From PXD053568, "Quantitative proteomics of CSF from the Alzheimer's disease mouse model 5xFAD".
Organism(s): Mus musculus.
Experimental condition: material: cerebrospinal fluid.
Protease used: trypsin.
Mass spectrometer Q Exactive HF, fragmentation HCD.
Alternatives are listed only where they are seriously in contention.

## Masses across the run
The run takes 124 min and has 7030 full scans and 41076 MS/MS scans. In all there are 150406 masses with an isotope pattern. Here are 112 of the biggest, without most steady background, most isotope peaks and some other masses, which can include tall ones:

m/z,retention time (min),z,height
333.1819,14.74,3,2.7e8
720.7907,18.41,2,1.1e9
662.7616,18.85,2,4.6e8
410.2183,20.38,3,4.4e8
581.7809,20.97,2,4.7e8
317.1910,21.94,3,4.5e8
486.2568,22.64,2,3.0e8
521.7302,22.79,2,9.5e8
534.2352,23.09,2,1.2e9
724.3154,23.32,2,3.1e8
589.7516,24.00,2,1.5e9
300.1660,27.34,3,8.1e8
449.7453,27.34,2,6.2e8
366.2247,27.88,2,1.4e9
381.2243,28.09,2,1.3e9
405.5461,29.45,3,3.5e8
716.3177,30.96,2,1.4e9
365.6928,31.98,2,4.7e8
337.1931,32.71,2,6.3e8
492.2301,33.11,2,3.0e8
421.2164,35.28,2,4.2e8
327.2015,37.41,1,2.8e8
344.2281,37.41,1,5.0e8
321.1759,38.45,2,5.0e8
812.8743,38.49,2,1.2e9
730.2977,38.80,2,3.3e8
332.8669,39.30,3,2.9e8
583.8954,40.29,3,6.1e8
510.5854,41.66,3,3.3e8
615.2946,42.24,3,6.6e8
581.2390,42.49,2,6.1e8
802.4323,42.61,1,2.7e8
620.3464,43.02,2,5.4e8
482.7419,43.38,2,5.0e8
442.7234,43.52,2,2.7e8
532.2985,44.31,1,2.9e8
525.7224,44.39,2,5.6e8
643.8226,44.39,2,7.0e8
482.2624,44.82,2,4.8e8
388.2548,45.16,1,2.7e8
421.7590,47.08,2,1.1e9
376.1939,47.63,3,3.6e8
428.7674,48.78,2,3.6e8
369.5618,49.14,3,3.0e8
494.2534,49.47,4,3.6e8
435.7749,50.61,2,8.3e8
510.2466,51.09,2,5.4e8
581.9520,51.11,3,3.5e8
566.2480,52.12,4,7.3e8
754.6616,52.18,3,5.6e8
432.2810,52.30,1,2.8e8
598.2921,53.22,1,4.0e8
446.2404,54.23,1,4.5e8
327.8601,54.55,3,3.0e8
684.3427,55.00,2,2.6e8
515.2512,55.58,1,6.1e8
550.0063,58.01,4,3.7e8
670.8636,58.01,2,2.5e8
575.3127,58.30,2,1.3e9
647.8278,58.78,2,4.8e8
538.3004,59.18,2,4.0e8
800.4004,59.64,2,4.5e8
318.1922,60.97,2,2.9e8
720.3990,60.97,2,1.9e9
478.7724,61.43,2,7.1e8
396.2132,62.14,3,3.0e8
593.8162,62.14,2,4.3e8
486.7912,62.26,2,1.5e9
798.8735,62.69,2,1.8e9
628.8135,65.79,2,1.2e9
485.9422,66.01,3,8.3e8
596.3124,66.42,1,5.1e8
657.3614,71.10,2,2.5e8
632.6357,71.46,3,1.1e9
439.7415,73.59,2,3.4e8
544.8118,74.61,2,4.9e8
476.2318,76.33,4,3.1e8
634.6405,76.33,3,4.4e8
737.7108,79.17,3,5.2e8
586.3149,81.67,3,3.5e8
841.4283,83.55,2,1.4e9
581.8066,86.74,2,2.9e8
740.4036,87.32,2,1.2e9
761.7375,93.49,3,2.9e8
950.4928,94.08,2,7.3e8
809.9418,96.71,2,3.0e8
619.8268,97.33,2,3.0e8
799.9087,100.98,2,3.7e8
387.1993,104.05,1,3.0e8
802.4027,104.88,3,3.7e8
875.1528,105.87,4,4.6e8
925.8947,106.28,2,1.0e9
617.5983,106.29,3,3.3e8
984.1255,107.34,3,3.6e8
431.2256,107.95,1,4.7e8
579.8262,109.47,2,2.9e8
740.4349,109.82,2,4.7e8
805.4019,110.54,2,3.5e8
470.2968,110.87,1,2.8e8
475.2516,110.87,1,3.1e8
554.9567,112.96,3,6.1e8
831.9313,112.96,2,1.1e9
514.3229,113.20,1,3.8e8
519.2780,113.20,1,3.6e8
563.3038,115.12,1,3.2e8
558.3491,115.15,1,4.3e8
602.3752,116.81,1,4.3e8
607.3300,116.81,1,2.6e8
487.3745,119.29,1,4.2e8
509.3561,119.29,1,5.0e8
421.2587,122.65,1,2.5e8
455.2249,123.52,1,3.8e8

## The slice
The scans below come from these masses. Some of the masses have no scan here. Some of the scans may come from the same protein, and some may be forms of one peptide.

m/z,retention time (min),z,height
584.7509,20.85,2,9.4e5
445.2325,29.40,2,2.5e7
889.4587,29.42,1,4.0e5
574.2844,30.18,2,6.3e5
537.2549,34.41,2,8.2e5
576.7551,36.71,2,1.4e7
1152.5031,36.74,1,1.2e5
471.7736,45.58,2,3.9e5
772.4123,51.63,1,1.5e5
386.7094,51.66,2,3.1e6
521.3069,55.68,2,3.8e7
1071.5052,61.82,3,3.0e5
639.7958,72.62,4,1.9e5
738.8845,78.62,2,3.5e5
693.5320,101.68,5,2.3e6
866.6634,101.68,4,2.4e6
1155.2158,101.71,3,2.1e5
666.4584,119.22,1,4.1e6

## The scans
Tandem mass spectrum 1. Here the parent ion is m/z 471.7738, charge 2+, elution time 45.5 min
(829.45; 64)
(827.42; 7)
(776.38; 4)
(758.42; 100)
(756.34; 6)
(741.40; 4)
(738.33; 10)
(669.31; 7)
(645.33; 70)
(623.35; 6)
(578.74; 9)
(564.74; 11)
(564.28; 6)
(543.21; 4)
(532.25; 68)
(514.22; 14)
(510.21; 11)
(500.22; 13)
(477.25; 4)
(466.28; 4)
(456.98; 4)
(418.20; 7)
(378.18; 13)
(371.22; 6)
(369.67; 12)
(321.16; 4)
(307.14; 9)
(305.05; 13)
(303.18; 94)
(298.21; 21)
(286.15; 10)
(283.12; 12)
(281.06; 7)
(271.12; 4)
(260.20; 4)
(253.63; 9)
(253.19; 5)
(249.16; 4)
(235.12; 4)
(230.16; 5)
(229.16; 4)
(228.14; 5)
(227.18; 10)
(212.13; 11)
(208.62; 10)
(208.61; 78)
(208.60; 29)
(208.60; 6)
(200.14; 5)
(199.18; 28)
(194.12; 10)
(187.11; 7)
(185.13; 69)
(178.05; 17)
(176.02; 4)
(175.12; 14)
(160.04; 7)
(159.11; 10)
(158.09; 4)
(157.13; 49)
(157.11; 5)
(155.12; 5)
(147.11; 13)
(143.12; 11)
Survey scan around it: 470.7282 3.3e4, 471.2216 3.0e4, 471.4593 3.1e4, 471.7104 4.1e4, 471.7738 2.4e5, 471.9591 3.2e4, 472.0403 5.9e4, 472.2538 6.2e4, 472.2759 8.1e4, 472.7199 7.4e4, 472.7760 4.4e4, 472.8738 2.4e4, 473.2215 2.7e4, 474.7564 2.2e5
Assignments:
157.11: y(1)-H2O
157.13: a(2)
158.09: y(1)-NH3
175.12: y(1)
185.13: b(2)
199.18: internal-LI-CO
200.14: internal-IN-CO
227.18: internal-LI
228.14: internal-IN
286.15: y(2)-NH3
298.21: b(3)
303.18: y(2)
418.20: y(3)
532.25: y(4)
645.33: y(5)
741.40: y(6)-NH3
758.42: y(6)
829.45: y(7)
Match: IALINDQR
Estimated confidence: 0.99
Runners-up: none
Source protein: Amyloid beta precursor like protein 1 (Aplp1, Q03157)

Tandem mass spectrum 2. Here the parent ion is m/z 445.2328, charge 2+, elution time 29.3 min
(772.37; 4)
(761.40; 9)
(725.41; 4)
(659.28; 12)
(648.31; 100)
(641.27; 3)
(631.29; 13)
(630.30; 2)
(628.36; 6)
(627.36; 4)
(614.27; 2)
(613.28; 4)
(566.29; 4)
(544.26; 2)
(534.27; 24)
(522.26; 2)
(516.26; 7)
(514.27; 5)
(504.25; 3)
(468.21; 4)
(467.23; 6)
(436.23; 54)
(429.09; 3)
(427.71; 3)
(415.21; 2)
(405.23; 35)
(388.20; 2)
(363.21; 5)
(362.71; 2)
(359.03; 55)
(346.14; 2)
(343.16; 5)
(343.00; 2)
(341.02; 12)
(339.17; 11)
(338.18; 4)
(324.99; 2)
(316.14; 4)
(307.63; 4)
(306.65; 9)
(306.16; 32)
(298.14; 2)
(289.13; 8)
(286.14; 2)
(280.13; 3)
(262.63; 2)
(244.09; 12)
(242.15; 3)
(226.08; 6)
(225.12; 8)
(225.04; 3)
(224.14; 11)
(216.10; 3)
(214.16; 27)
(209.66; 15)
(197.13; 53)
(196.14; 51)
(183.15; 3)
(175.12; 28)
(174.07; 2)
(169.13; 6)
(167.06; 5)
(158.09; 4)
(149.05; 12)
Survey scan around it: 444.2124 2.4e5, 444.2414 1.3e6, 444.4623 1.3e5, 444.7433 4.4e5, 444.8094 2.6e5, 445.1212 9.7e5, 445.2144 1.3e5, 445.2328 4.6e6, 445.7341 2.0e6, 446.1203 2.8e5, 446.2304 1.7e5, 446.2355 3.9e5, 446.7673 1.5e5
Assignments:
158.09: y(1)-NH3
175.12: y(1)
214.16: a(2)
216.10: internal-NE-CO
224.14: b(2)-H2O
225.12: b(2)-NH3
226.08: internal-NE-H2O
242.15: b(2)
244.09: internal-NE
289.13: y(2)-NH3
306.16: y(2)
316.14: y(5)-NH3^2+
338.18: b(3)-H2O
339.17: b(3)-NH3
343.16: internal-NEV
388.20: y(3)-NH3
405.23: y(3)
436.23: precursor-H2O^2+
467.23: b(4)-H2O
468.21: b(4)-NH3
516.26: y(4)-H2O
534.27: y(4)
566.29: b(5)-H2O
630.30: y(5)-H2O
631.29: y(5)-NH3
648.31: y(5)
761.40: y(6)
Match: QINEVMR
Estimated confidence: 0.99
Runners-up: none
Source protein: Amyloid beta precursor like protein 1 (Aplp1, Q03157)

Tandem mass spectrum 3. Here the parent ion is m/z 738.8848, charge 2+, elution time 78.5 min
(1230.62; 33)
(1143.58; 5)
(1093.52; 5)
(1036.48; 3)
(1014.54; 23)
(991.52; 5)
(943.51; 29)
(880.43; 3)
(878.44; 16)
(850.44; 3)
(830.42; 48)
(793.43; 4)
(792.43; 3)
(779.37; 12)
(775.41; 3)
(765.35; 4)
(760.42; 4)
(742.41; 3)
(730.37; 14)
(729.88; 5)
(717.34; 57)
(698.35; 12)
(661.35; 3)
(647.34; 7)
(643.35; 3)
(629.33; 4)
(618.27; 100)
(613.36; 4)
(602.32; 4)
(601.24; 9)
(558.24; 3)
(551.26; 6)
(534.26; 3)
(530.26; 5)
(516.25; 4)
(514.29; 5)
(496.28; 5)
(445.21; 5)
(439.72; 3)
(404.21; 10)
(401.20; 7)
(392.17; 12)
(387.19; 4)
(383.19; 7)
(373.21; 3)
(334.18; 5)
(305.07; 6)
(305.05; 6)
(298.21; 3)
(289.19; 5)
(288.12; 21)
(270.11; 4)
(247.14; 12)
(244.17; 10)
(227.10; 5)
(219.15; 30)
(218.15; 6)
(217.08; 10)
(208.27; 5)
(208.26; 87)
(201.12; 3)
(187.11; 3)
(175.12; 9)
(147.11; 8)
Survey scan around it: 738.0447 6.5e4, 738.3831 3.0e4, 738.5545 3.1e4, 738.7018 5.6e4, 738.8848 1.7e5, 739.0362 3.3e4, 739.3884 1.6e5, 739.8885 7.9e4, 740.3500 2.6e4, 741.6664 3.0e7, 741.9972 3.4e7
Assignments:
175.12: y(1)
187.11: internal-VS
217.08: internal-SE
219.15: a(2)
227.10: internal-PE
247.14: b(2)
270.11: internal-SEA-H2O
288.12: internal-SEA
298.21: internal-ALL
334.18: b(3)
383.19: internal-VPEG
387.19: internal-VSEA
392.17: y(3)
401.20: internal-SEAL
445.21: b(4)-H2O
516.25: b(5)-H2O
534.26: b(5)
601.24: y(5)-NH3
618.27: y(5)
629.33: b(6)-H2O
647.34: b(6)
717.34: y(6)
729.88: precursor-H2O^2+
730.37: precursor-NH3^2+
742.41: b(7)-H2O
760.42: b(7)
830.42: y(7)
943.51: y(8)
1014.54: y(9)
1143.58: y(10)
1230.62: y(11)
Match: FVSEALLVPEGC(cam)R
Estimated confidence: 0.99
Runners-up: none
Source protein: Amyloid beta precursor like protein 1 (Aplp1, Q03157)

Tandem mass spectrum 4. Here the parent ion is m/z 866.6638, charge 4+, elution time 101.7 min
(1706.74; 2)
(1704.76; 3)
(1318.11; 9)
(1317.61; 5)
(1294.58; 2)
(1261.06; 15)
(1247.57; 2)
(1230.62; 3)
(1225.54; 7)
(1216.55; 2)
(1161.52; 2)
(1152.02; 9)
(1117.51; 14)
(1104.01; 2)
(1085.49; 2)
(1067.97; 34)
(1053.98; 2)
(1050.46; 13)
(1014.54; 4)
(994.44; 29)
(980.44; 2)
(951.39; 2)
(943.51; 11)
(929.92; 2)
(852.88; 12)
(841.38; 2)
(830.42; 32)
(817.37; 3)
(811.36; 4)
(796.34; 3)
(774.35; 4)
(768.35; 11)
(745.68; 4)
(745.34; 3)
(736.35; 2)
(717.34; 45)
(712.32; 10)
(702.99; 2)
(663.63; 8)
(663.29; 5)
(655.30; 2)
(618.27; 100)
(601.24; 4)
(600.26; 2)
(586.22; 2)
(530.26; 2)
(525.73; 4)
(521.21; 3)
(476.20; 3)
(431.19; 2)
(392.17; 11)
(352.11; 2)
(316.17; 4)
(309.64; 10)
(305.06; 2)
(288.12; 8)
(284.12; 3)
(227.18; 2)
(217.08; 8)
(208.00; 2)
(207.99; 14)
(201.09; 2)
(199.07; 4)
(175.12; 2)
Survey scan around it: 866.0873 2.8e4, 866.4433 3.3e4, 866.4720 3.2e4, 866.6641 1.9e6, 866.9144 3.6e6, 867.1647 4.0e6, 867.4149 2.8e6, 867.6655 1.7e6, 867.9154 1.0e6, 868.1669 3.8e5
Relative to scan 3, the neutral mass is about 1986.87 Da heavier. The peaks in common include scan 3's y(1), y(3), y(5), y(6), y(7), y(8), y(9) and y(11).
Assignments:
175.12: y(1)
199.07: internal-SE-H2O
201.09: internal-EA
217.08: internal-SE
227.18: internal-LL
284.12: internal-PGE
288.12: internal-SEA
309.64: y(5)^2+
352.11: b(3)
392.17: y(3)
431.19: internal-PGEF
476.20: b(8)^2+
521.21: y(4)
525.73: b(9)^2+
530.26: internal-PGEFV
586.22: b(5)
600.26: y(5)-H2O
601.24: y(5)-NH3
618.27: y(5)
655.30: internal-PFHC(cam)L
663.29: b(17)^3+
663.63: b(17)^3+ isotope
712.32: b(18)^3+
717.34: y(6)
745.34: b(19)^3+
745.68: b(19)^3+ isotope
774.35: b(20)^3+
796.34: b(13)^2+
817.37: b(21)^3+
830.42: y(7)
852.88: b(14)^2+
929.92: b(16)^2+
943.51: y(8)
951.39: b(8)
994.44: b(17)^2+
1014.54: y(9)
1050.46: b(9)
1067.97: b(18)^2+
1117.51: b(19)^2+
1152.02: b(20)-H2O^2+
1216.55: b(21)-H2O^2+
1225.54: b(21)^2+
1230.62: y(11)
1261.06: b(22)^2+
1294.58: b(11)
1317.61: b(23)^2+
1318.11: b(23)^2+ isotope
1704.76: b(14)
Match: C(pyrocam)AHPHHEVVPFHC(cam)LPGEFVSEALLVPEGC(cam)R
Estimated confidence: 0.70
Runners-up: none
Source protein: Amyloid beta precursor like protein 1 (Aplp1, Q03157), if the peptide is right

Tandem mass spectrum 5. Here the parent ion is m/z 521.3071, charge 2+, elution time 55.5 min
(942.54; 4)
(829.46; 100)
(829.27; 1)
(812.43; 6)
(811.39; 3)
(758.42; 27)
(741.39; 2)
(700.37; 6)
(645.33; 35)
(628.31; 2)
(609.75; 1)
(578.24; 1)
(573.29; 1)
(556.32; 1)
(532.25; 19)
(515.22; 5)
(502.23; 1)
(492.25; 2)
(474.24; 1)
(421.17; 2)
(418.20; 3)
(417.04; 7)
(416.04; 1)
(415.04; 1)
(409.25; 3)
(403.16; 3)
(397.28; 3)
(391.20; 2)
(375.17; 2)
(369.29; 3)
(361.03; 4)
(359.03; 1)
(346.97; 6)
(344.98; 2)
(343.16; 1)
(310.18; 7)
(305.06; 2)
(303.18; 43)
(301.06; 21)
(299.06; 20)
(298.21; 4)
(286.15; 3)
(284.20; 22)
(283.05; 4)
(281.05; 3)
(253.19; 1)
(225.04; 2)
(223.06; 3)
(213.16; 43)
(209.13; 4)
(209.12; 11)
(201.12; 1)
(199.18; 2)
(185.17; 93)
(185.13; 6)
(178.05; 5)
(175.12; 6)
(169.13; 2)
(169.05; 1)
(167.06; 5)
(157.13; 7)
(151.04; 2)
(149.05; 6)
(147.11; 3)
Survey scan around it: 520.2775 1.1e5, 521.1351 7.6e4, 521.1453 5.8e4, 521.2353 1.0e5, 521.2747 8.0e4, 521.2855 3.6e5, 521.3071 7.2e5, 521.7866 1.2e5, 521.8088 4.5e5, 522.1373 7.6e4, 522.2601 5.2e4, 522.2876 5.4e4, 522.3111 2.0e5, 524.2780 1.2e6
Compared with scan 1, this peptide measures about 99.07 Da heavier. Shared peaks include scan 1's y(1), y(2), y(3), y(4), y(5), y(6) and y(7). Moved by the same mass: that scan's b(2) to 284.20 (b(3) here), b(3) to 397.28 (b(4) here).
Assignments:
157.13: internal-IA-CO
175.12: y(1)
185.13: internal-IA
185.17: a(2)
213.16: b(2)
284.20: b(3)
286.15: y(2)-NH3
298.21: internal-IAL
303.18: y(2)
343.16: internal-IND
369.29: a(4)
397.28: b(4)
418.20: y(3)
515.22: y(4)-NH3
532.25: y(4)
628.31: y(5)-NH3
645.33: y(5)
741.39: y(6)-NH3
758.42: y(6)
812.43: y(7)-NH3
829.46: y(7)
942.54: y(8)
Match: VIALINDQR
Estimated confidence: 0.99
Runners-up: none
Source protein: Amyloid beta precursor like protein 1 (Aplp1, Q03157)

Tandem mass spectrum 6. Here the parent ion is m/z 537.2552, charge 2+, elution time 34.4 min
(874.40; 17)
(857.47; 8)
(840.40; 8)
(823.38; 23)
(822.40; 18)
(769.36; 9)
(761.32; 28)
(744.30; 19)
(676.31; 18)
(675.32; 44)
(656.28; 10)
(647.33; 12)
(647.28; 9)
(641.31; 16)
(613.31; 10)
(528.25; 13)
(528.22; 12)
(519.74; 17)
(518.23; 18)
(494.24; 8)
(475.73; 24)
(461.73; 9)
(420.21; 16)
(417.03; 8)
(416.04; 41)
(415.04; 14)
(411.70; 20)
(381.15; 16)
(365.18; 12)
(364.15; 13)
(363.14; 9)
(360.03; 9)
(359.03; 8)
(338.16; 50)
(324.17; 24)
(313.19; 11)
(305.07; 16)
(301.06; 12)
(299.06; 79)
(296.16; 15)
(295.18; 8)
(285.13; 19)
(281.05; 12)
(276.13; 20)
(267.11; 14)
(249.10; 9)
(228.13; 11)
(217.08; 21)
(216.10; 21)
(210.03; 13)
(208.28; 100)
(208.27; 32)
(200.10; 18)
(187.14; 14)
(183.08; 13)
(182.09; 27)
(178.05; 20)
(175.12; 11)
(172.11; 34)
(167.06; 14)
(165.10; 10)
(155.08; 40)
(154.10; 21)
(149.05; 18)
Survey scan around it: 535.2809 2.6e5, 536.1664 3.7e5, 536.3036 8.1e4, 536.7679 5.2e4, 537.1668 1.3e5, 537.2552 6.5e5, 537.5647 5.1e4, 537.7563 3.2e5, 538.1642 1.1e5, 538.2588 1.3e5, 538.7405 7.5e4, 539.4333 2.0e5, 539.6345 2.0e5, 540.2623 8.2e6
Assignments:
172.11: a(2)
182.09: b(2)-H2O
183.08: b(2)-NH3
200.10: b(2)
216.10: y(2)-H2O
217.08: y(2)-NH3
295.18: b(3)-H2O
296.16: b(3)-NH3
313.19: b(3)
338.16: b(6)-H2O^2+
363.14: internal-NEH-H2O
364.15: y(3)-NH3
381.15: internal-NEH
411.70: b(7)-H2O^2+
475.73: b(8)-H2O^2+
494.24: internal-LNEH
518.23: y(4)
528.22: internal-NEHF
528.25: precursor-H2O^2+
647.28: y(5)
675.32: b(6)-H2O
676.31: b(6)-NH3
744.30: y(6)-NH3
761.32: y(6)
822.40: b(7)-H2O
823.38: b(7)-NH3
840.40: b(7)
874.40: y(7)
Match: QALNEHFQS
Estimated confidence: 0.99
Runners-up: none
Source protein: Amyloid beta precursor like protein 1 (Aplp1, Q03157)

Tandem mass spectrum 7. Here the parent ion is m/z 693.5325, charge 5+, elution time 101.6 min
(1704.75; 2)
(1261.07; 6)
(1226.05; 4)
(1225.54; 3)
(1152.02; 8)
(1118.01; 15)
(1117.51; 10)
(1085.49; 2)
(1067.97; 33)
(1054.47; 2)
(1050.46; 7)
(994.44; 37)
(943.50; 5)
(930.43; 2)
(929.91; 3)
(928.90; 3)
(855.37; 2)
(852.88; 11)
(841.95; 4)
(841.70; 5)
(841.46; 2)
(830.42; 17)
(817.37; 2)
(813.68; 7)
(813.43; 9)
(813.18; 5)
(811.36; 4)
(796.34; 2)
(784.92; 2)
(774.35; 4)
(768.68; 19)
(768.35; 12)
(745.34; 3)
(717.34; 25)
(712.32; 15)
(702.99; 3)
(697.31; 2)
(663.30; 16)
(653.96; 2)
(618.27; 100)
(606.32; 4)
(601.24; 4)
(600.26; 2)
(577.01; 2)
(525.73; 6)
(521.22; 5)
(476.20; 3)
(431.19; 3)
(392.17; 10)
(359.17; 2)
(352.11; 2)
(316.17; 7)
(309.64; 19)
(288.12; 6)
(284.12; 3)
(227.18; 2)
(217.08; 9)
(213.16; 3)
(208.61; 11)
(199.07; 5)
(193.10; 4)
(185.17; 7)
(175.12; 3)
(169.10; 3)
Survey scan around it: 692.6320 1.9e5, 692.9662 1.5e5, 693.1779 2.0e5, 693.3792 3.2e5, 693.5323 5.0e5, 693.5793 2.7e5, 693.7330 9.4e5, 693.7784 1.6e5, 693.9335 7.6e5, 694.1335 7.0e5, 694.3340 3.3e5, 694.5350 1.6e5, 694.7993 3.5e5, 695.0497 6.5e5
Relative to scan 3, this peptide measures about 1986.87 Da heavier. The peaks in common include scan 3's y(1), y(3), y(5), y(6), y(7) and y(8).
Assignments:
175.12: y(1)
185.17: internal-LV-CO
199.07: internal-SE-H2O
213.16: internal-LV
217.08: internal-SE
227.18: internal-LL
284.12: internal-PGE
288.12: internal-SEA
309.64: y(5)^2+
352.11: b(3)
359.17: y(6)^2+
392.17: y(3)
431.19: internal-PGEF
476.20: b(8)^2+
521.22: y(4)
525.73: b(9)^2+
600.26: y(5)-H2O
601.24: y(5)-NH3
618.27: y(5)
663.30: b(17)^3+
712.32: b(18)^3+
717.34: y(6)
745.34: b(19)^3+
774.35: b(20)^3+
796.34: b(13)^2+
817.37: b(21)^3+
830.42: y(7)
852.88: b(14)^2+
929.91: b(16)^2+
943.50: y(8)
994.44: b(17)^2+
1050.46: b(9)
1067.97: b(18)^2+
1117.51: b(19)^2+
1118.01: b(19)^2+ isotope
1152.02: b(20)-H2O^2+
1225.54: b(21)^2+
1226.05: b(21)^2+ isotope
1261.07: b(22)^2+
1704.75: b(14)
Match: C(pyrocam)AHPHHEVVPFHC(cam)LPGEFVSEALLVPEGC(cam)R
Estimated confidence: 0.70
Runners-up: none
Source protein: Amyloid beta precursor like protein 1 (Aplp1, Q03157), if the peptide is right

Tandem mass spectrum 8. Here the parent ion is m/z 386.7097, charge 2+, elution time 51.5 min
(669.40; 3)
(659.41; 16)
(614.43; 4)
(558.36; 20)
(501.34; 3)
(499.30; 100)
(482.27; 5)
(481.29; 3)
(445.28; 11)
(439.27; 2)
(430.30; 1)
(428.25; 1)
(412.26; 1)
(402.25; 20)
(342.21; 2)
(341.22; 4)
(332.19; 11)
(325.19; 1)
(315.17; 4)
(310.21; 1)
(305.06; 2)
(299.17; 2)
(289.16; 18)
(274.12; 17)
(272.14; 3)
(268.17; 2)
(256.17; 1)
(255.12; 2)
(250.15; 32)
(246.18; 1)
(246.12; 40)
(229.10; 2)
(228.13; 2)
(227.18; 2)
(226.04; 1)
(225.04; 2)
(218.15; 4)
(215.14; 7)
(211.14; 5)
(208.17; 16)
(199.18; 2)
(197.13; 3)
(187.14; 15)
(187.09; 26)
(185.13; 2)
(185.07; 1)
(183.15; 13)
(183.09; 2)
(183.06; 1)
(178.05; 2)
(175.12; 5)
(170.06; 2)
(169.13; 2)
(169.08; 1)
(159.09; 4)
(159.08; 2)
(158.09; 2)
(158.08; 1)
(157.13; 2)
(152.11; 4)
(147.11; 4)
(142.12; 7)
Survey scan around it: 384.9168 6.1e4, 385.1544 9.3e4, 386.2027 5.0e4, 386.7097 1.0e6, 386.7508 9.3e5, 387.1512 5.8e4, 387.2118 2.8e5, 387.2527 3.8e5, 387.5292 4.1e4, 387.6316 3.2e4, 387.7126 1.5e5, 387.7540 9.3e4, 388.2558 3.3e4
Assignments:
158.09: y(1)-NH3
159.09: immonium W
175.12: y(1)
183.15: internal-PL-CO
211.14: internal-PL
228.13: internal-LGG
246.12: a(2)
250.15: y(5)^2+
268.17: internal-PLG
272.14: y(3)-NH3
274.12: b(2)
289.16: y(3)
325.19: internal-PLGG
402.25: y(4)
482.27: y(5)-NH3
499.30: y(5)
Match: SWPLGGR
Estimated confidence: 0.85
Runners-up: none
Source protein: Amyloid beta precursor like protein 1 (Aplp1, Q03157)

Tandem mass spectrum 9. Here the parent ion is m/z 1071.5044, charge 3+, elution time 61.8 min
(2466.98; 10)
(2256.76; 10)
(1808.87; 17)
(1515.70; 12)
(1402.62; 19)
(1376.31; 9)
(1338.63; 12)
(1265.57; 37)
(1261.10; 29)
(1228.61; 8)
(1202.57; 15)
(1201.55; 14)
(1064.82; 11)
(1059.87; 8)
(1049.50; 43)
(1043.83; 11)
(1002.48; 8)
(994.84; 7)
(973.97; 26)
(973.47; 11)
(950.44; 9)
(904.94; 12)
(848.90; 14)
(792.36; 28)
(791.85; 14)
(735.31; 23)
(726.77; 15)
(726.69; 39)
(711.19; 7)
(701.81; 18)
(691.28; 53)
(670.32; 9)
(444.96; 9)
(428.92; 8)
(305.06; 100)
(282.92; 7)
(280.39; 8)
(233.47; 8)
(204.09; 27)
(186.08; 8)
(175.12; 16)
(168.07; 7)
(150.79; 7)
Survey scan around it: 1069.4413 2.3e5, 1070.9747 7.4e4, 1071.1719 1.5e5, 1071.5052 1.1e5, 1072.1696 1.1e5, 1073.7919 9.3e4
Assignments:
175.12: y(1)
691.28: y(6)
701.81: y(13)^2+
735.31: b(13)^2+
791.85: b(14)^2+
792.36: b(14)^2+ isotope
904.94: b(16)^2+
950.44: b(8)
973.47: b(17)^2+
973.97: b(17)^2+ isotope
1049.50: precursor-CH4SO^3+
1064.82: precursor-H2O^3+
1201.55: y(12)-CH4SO
1202.57: y(12)-CH4SO isotope
1265.57: y(12)
1338.63: y(13)-CH4SO
1402.62: y(13)
1515.70: y(14)
1808.87: b(16)
Match: RHQEAQEAC(cam)SSQGLILHGSGM(ox)LLPC(cam)GSDR at M+2
Estimated confidence: 0.90
Runners-up: none
Source protein: Amyloid beta precursor like protein 1 (Aplp1, Q03157)

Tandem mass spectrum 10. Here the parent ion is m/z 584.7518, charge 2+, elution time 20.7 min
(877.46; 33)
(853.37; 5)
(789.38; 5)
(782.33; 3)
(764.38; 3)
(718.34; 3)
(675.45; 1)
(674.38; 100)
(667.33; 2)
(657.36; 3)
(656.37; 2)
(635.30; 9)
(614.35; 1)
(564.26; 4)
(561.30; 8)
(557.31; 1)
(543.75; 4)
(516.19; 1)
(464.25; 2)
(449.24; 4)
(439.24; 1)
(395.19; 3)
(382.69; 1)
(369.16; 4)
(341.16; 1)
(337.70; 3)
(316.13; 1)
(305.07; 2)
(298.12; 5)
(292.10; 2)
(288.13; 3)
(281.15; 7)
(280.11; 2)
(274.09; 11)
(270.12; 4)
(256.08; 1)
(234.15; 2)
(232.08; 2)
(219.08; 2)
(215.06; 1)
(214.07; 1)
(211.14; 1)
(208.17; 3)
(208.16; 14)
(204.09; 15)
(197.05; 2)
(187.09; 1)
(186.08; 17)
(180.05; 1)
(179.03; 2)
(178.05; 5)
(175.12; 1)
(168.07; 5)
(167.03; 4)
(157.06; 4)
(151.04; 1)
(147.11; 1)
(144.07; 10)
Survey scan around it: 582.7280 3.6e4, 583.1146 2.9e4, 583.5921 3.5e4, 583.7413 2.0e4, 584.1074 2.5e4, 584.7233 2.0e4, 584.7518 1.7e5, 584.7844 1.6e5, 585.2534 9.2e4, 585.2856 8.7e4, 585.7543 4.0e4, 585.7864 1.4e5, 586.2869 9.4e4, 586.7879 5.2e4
Assignments:
147.11: y(1)
234.15: y(2)
288.13: a(2)
298.12: b(2)-H2O
316.13: b(2)
369.16: b(3)-H2O
449.24: y(4)
516.19: b(4)-H2O
564.26: y(5)
635.30: y(6)
718.34: y(7)-CH4SO
782.33: y(7)
789.38: y(8)-CH4SO
853.37: y(8)
Match: EWAM(ox)ADSQSK
Estimated confidence: 0.90
Runners-up: none
Source protein: Amyloid beta precursor like protein 1 (Aplp1, Q03157)

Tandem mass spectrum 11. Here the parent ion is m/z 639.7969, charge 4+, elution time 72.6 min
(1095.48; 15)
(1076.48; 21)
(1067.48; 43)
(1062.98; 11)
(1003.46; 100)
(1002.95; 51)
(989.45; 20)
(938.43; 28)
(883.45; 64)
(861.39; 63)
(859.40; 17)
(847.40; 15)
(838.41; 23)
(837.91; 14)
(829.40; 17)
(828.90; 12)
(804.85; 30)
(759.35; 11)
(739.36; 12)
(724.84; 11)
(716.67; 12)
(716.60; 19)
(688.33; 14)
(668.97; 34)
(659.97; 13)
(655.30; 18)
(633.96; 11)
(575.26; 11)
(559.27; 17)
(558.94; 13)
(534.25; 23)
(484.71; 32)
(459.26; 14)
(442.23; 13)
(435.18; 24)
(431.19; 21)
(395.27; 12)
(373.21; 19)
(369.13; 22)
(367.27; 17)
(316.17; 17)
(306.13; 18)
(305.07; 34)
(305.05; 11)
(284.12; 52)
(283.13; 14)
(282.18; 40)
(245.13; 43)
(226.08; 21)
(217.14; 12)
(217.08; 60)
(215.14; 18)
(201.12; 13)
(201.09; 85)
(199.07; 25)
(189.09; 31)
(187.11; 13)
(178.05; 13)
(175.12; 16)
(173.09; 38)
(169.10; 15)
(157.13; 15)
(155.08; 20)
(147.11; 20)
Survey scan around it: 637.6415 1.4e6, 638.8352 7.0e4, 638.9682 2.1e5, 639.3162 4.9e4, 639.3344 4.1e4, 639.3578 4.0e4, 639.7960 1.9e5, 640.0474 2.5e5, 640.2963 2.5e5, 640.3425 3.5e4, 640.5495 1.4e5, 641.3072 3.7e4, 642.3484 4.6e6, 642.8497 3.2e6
Assignments:
201.09: y(2)-H2O
284.12: internal-PGE
306.13: y(3)
369.13: b(3)
431.19: internal-PGEF
435.18: b(7)^2+
484.71: b(8)^2+
534.25: b(9)^2+
655.30: internal-PFHC(cam)L
668.97: b(17)^3+
724.84: b(12)^2+
804.85: b(13)^2+
861.39: b(14)^2+
938.43: b(16)^2+
1002.95: b(17)^2+
1003.46: b(17)^2+ isotope
1067.48: b(9)
1076.48: b(18)^2+
Match: C(cam)AHPHHEVVPFHC(cam)LPGEFVSEA
Estimated confidence: 0.99
Runners-up: none
Source protein: Amyloid beta precursor like protein 1 (Aplp1, Q03157)

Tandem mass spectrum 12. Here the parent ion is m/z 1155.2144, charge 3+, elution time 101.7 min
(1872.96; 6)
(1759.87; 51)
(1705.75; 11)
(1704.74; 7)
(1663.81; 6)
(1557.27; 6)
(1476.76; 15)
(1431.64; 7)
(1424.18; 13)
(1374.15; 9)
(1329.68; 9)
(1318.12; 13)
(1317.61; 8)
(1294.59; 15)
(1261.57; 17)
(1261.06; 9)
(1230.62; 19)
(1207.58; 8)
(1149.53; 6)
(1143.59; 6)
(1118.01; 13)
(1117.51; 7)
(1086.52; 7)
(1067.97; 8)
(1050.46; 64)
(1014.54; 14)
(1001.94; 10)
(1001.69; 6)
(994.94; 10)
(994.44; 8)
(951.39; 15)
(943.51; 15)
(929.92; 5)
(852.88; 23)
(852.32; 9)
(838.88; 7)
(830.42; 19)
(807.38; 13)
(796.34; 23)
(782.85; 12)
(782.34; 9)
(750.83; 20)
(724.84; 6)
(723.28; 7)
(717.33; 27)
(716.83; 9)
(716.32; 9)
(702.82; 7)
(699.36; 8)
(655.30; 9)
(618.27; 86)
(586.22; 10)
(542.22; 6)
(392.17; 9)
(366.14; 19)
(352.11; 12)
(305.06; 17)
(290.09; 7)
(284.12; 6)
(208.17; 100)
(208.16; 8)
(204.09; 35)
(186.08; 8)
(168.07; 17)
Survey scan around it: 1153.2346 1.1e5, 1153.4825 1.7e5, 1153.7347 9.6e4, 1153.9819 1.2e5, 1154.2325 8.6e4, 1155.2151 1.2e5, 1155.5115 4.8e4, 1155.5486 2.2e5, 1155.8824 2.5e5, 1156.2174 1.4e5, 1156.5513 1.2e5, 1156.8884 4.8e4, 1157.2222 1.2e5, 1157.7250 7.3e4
Compared with scan 3, this peptide measures about 1986.87 Da heavier. Shared peaks include scan 3's y(3), y(5), y(6), y(7), y(8), y(9), y(10) and y(11).
Assignments:
284.12: internal-PGE
352.11: b(3)
392.17: y(3)
542.22: internal-PFHC(cam)
586.22: b(5)
618.27: y(5)
655.30: internal-PFHC(cam)L
699.36: internal-PHHEVV
716.32: b(12)^2+
716.83: b(12)^2+ isotope
717.33: y(6)
723.28: b(6)
796.34: b(13)^2+
830.42: y(7)
852.32: b(7)
852.88: b(14)^2+
929.92: b(16)^2+
943.51: y(8)
951.39: b(8)
994.44: b(17)^2+
994.94: b(17)^2+ isotope
1014.54: y(9)
1050.46: b(9)
1067.97: b(18)^2+
1117.51: b(19)^2+
1118.01: b(19)^2+ isotope
1143.59: y(10)
1149.53: precursor-NH3^3+
1207.58: y(21)^2+
1230.62: y(11)
1261.06: b(22)^2+
1261.57: b(22)^2+ isotope
1294.59: b(11)
1317.61: b(23)^2+
1318.12: b(23)^2+ isotope
1329.68: y(12)
1374.15: b(24)^2+
1431.64: b(12)
1476.76: y(13)
1704.74: b(14)
1705.75: b(14) isotope
1759.87: y(16)
1872.96: y(17)
Match: C(pyrocam)AHPHHEVVPFHC(cam)LPGEFVSEALLVPEGC(cam)R
Estimated confidence: 0.70
Runners-up: none
Source protein: Amyloid beta precursor like protein 1 (Aplp1, Q03157), if the peptide is right

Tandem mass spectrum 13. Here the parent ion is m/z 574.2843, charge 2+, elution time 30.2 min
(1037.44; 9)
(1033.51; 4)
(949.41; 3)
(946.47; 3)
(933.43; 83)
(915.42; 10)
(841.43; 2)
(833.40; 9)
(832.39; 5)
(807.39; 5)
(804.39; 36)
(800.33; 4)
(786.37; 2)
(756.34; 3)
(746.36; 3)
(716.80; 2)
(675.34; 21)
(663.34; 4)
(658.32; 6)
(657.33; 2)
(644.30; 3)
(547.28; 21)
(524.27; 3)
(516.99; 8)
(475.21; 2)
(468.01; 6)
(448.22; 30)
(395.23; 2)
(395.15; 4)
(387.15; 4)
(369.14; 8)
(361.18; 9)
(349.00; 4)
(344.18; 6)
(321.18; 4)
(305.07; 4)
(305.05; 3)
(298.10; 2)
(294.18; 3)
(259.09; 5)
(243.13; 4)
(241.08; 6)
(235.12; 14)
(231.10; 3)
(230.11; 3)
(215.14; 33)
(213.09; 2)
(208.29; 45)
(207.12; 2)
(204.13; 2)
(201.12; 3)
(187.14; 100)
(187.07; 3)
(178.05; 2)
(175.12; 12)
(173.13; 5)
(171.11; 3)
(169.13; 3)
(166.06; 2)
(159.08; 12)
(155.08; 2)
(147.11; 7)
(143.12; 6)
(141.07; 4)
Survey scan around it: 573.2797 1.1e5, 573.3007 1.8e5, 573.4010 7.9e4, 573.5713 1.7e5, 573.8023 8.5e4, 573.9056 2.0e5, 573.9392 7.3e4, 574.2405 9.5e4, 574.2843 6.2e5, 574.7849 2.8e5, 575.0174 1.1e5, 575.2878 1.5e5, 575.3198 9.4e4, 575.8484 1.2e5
Assignments:
159.08: internal-GE-CO
175.12: y(1)
187.07: internal-GE
187.14: a(2)
215.14: b(2)
231.10: internal-EE-CO
241.08: internal-EE-H2O
243.13: internal-LE
259.09: internal-EE
344.18: b(3)
361.18: y(3)
369.14: internal-EEQ-H2O
387.15: internal-EEQ
448.22: y(4)
547.28: y(5)
657.33: y(6)-H2O
658.32: y(6)-NH3
675.34: y(6)
786.37: y(7)-H2O
804.39: y(7)
915.42: y(8)-H2O
933.43: y(8)
Match: TLEEQVSGER
Estimated confidence: 0.99
Runners-up: none
Source protein: Amyloid beta precursor like protein 1 (Aplp1, Q03157)

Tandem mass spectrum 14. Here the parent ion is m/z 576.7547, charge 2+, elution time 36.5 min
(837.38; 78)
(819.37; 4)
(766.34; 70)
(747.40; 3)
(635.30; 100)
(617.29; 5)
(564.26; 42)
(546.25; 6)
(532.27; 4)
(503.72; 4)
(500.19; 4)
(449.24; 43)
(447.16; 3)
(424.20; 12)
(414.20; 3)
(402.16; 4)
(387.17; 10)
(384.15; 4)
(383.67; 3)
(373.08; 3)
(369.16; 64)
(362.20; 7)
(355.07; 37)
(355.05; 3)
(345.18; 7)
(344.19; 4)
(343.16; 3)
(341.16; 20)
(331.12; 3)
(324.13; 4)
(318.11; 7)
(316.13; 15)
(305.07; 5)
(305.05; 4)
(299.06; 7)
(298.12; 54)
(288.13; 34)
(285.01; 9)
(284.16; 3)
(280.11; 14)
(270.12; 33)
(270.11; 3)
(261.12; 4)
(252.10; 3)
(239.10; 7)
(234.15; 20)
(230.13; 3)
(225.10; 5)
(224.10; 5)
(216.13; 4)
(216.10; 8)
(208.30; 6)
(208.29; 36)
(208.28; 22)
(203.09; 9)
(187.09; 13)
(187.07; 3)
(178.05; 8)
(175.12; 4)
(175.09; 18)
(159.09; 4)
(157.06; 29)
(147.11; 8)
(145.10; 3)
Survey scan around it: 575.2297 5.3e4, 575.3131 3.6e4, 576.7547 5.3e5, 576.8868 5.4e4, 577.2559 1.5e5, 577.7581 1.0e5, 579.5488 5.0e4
Compared with scan 10, the neutral mass is about 15.99 Da lighter. Recurring here: scan 10's b(2), y(1), y(2), y(4), y(5) and y(6). Shifted by that mass: that scan's y(7) to 766.34, y(8) to 837.38.
Assignments:
147.11: y(1)
159.09: immonium W
175.09: internal-AM-CO
187.07: internal-AD
203.09: internal-AM
216.10: internal-SQ
216.13: y(2)-H2O
234.15: y(2)
288.13: a(2)
298.12: b(2)-H2O
316.13: b(2)
318.11: internal-MAD
331.12: internal-DSQ
344.19: y(3)-H2O
345.18: y(3)-NH3
362.20: y(3)
369.16: b(3)-H2O
383.67: y(7)^2+
387.17: b(3)
402.16: internal-ADSQ
449.24: y(4)
500.19: b(4)-H2O
503.72: y(9)-NH3^2+
546.25: y(5)-H2O
564.26: y(5)
617.29: y(6)-H2O
635.30: y(6)
766.34: y(7)
819.37: y(8)-H2O
837.38: y(8)
Match: EWAMADSQSK
Estimated confidence: 0.99
Runners-up: none
Source protein: Amyloid beta precursor like protein 1 (Aplp1, Q03157)

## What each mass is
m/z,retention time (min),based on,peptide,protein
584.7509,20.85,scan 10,EWAM(ox)ADSQSK,Aplp1
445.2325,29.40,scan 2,QINEVMR,Aplp1
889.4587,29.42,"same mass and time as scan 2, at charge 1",QINEVMR,Aplp1
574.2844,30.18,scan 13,TLEEQVSGER,Aplp1
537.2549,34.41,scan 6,QALNEHFQS,Aplp1
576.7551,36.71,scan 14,EWAMADSQSK,Aplp1
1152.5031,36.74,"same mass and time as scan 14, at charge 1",EWAMADSQSK,Aplp1
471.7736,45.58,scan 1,IALINDQR,Aplp1
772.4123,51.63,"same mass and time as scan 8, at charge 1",SWPLGGR,Aplp1
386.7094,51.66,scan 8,SWPLGGR,Aplp1
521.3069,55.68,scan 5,VIALINDQR,Aplp1
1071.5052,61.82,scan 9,RHQEAQEAC(cam)SSQGLILHGSGM(ox)LLPC(cam)GSDR at M+2,Aplp1
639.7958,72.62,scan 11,C(cam)AHPHHEVVPFHC(cam)LPGEFVSEA,Aplp1
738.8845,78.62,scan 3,FVSEALLVPEGC(cam)R,Aplp1
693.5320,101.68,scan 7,C(pyrocam)AHPHHEVVPFHC(cam)LPGEFVSEALLVPEGC(cam)R (uncertain),"Aplp1, if the peptide is right"
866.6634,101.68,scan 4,C(pyrocam)AHPHHEVVPFHC(cam)LPGEFVSEALLVPEGC(cam)R (uncertain),"Aplp1, if the peptide is right"
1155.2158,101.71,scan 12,C(pyrocam)AHPHHEVVPFHC(cam)LPGEFVSEALLVPEGC(cam)R (uncertain),"Aplp1, if the peptide is right"
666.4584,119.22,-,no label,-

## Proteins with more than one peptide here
- Scans 1, 2, 3, 5, 6, 8, 9, 10, 11, 13 and 14: 10 peptides of Amyloid beta precursor like protein 1 (Aplp1, Q03157). These scans cover residues 128-157, 173-201, 230-236, 328-344, 352-360, 364-373 and 384-392 of its 654 residues. Scans 4, 7 and 12 may belong here too.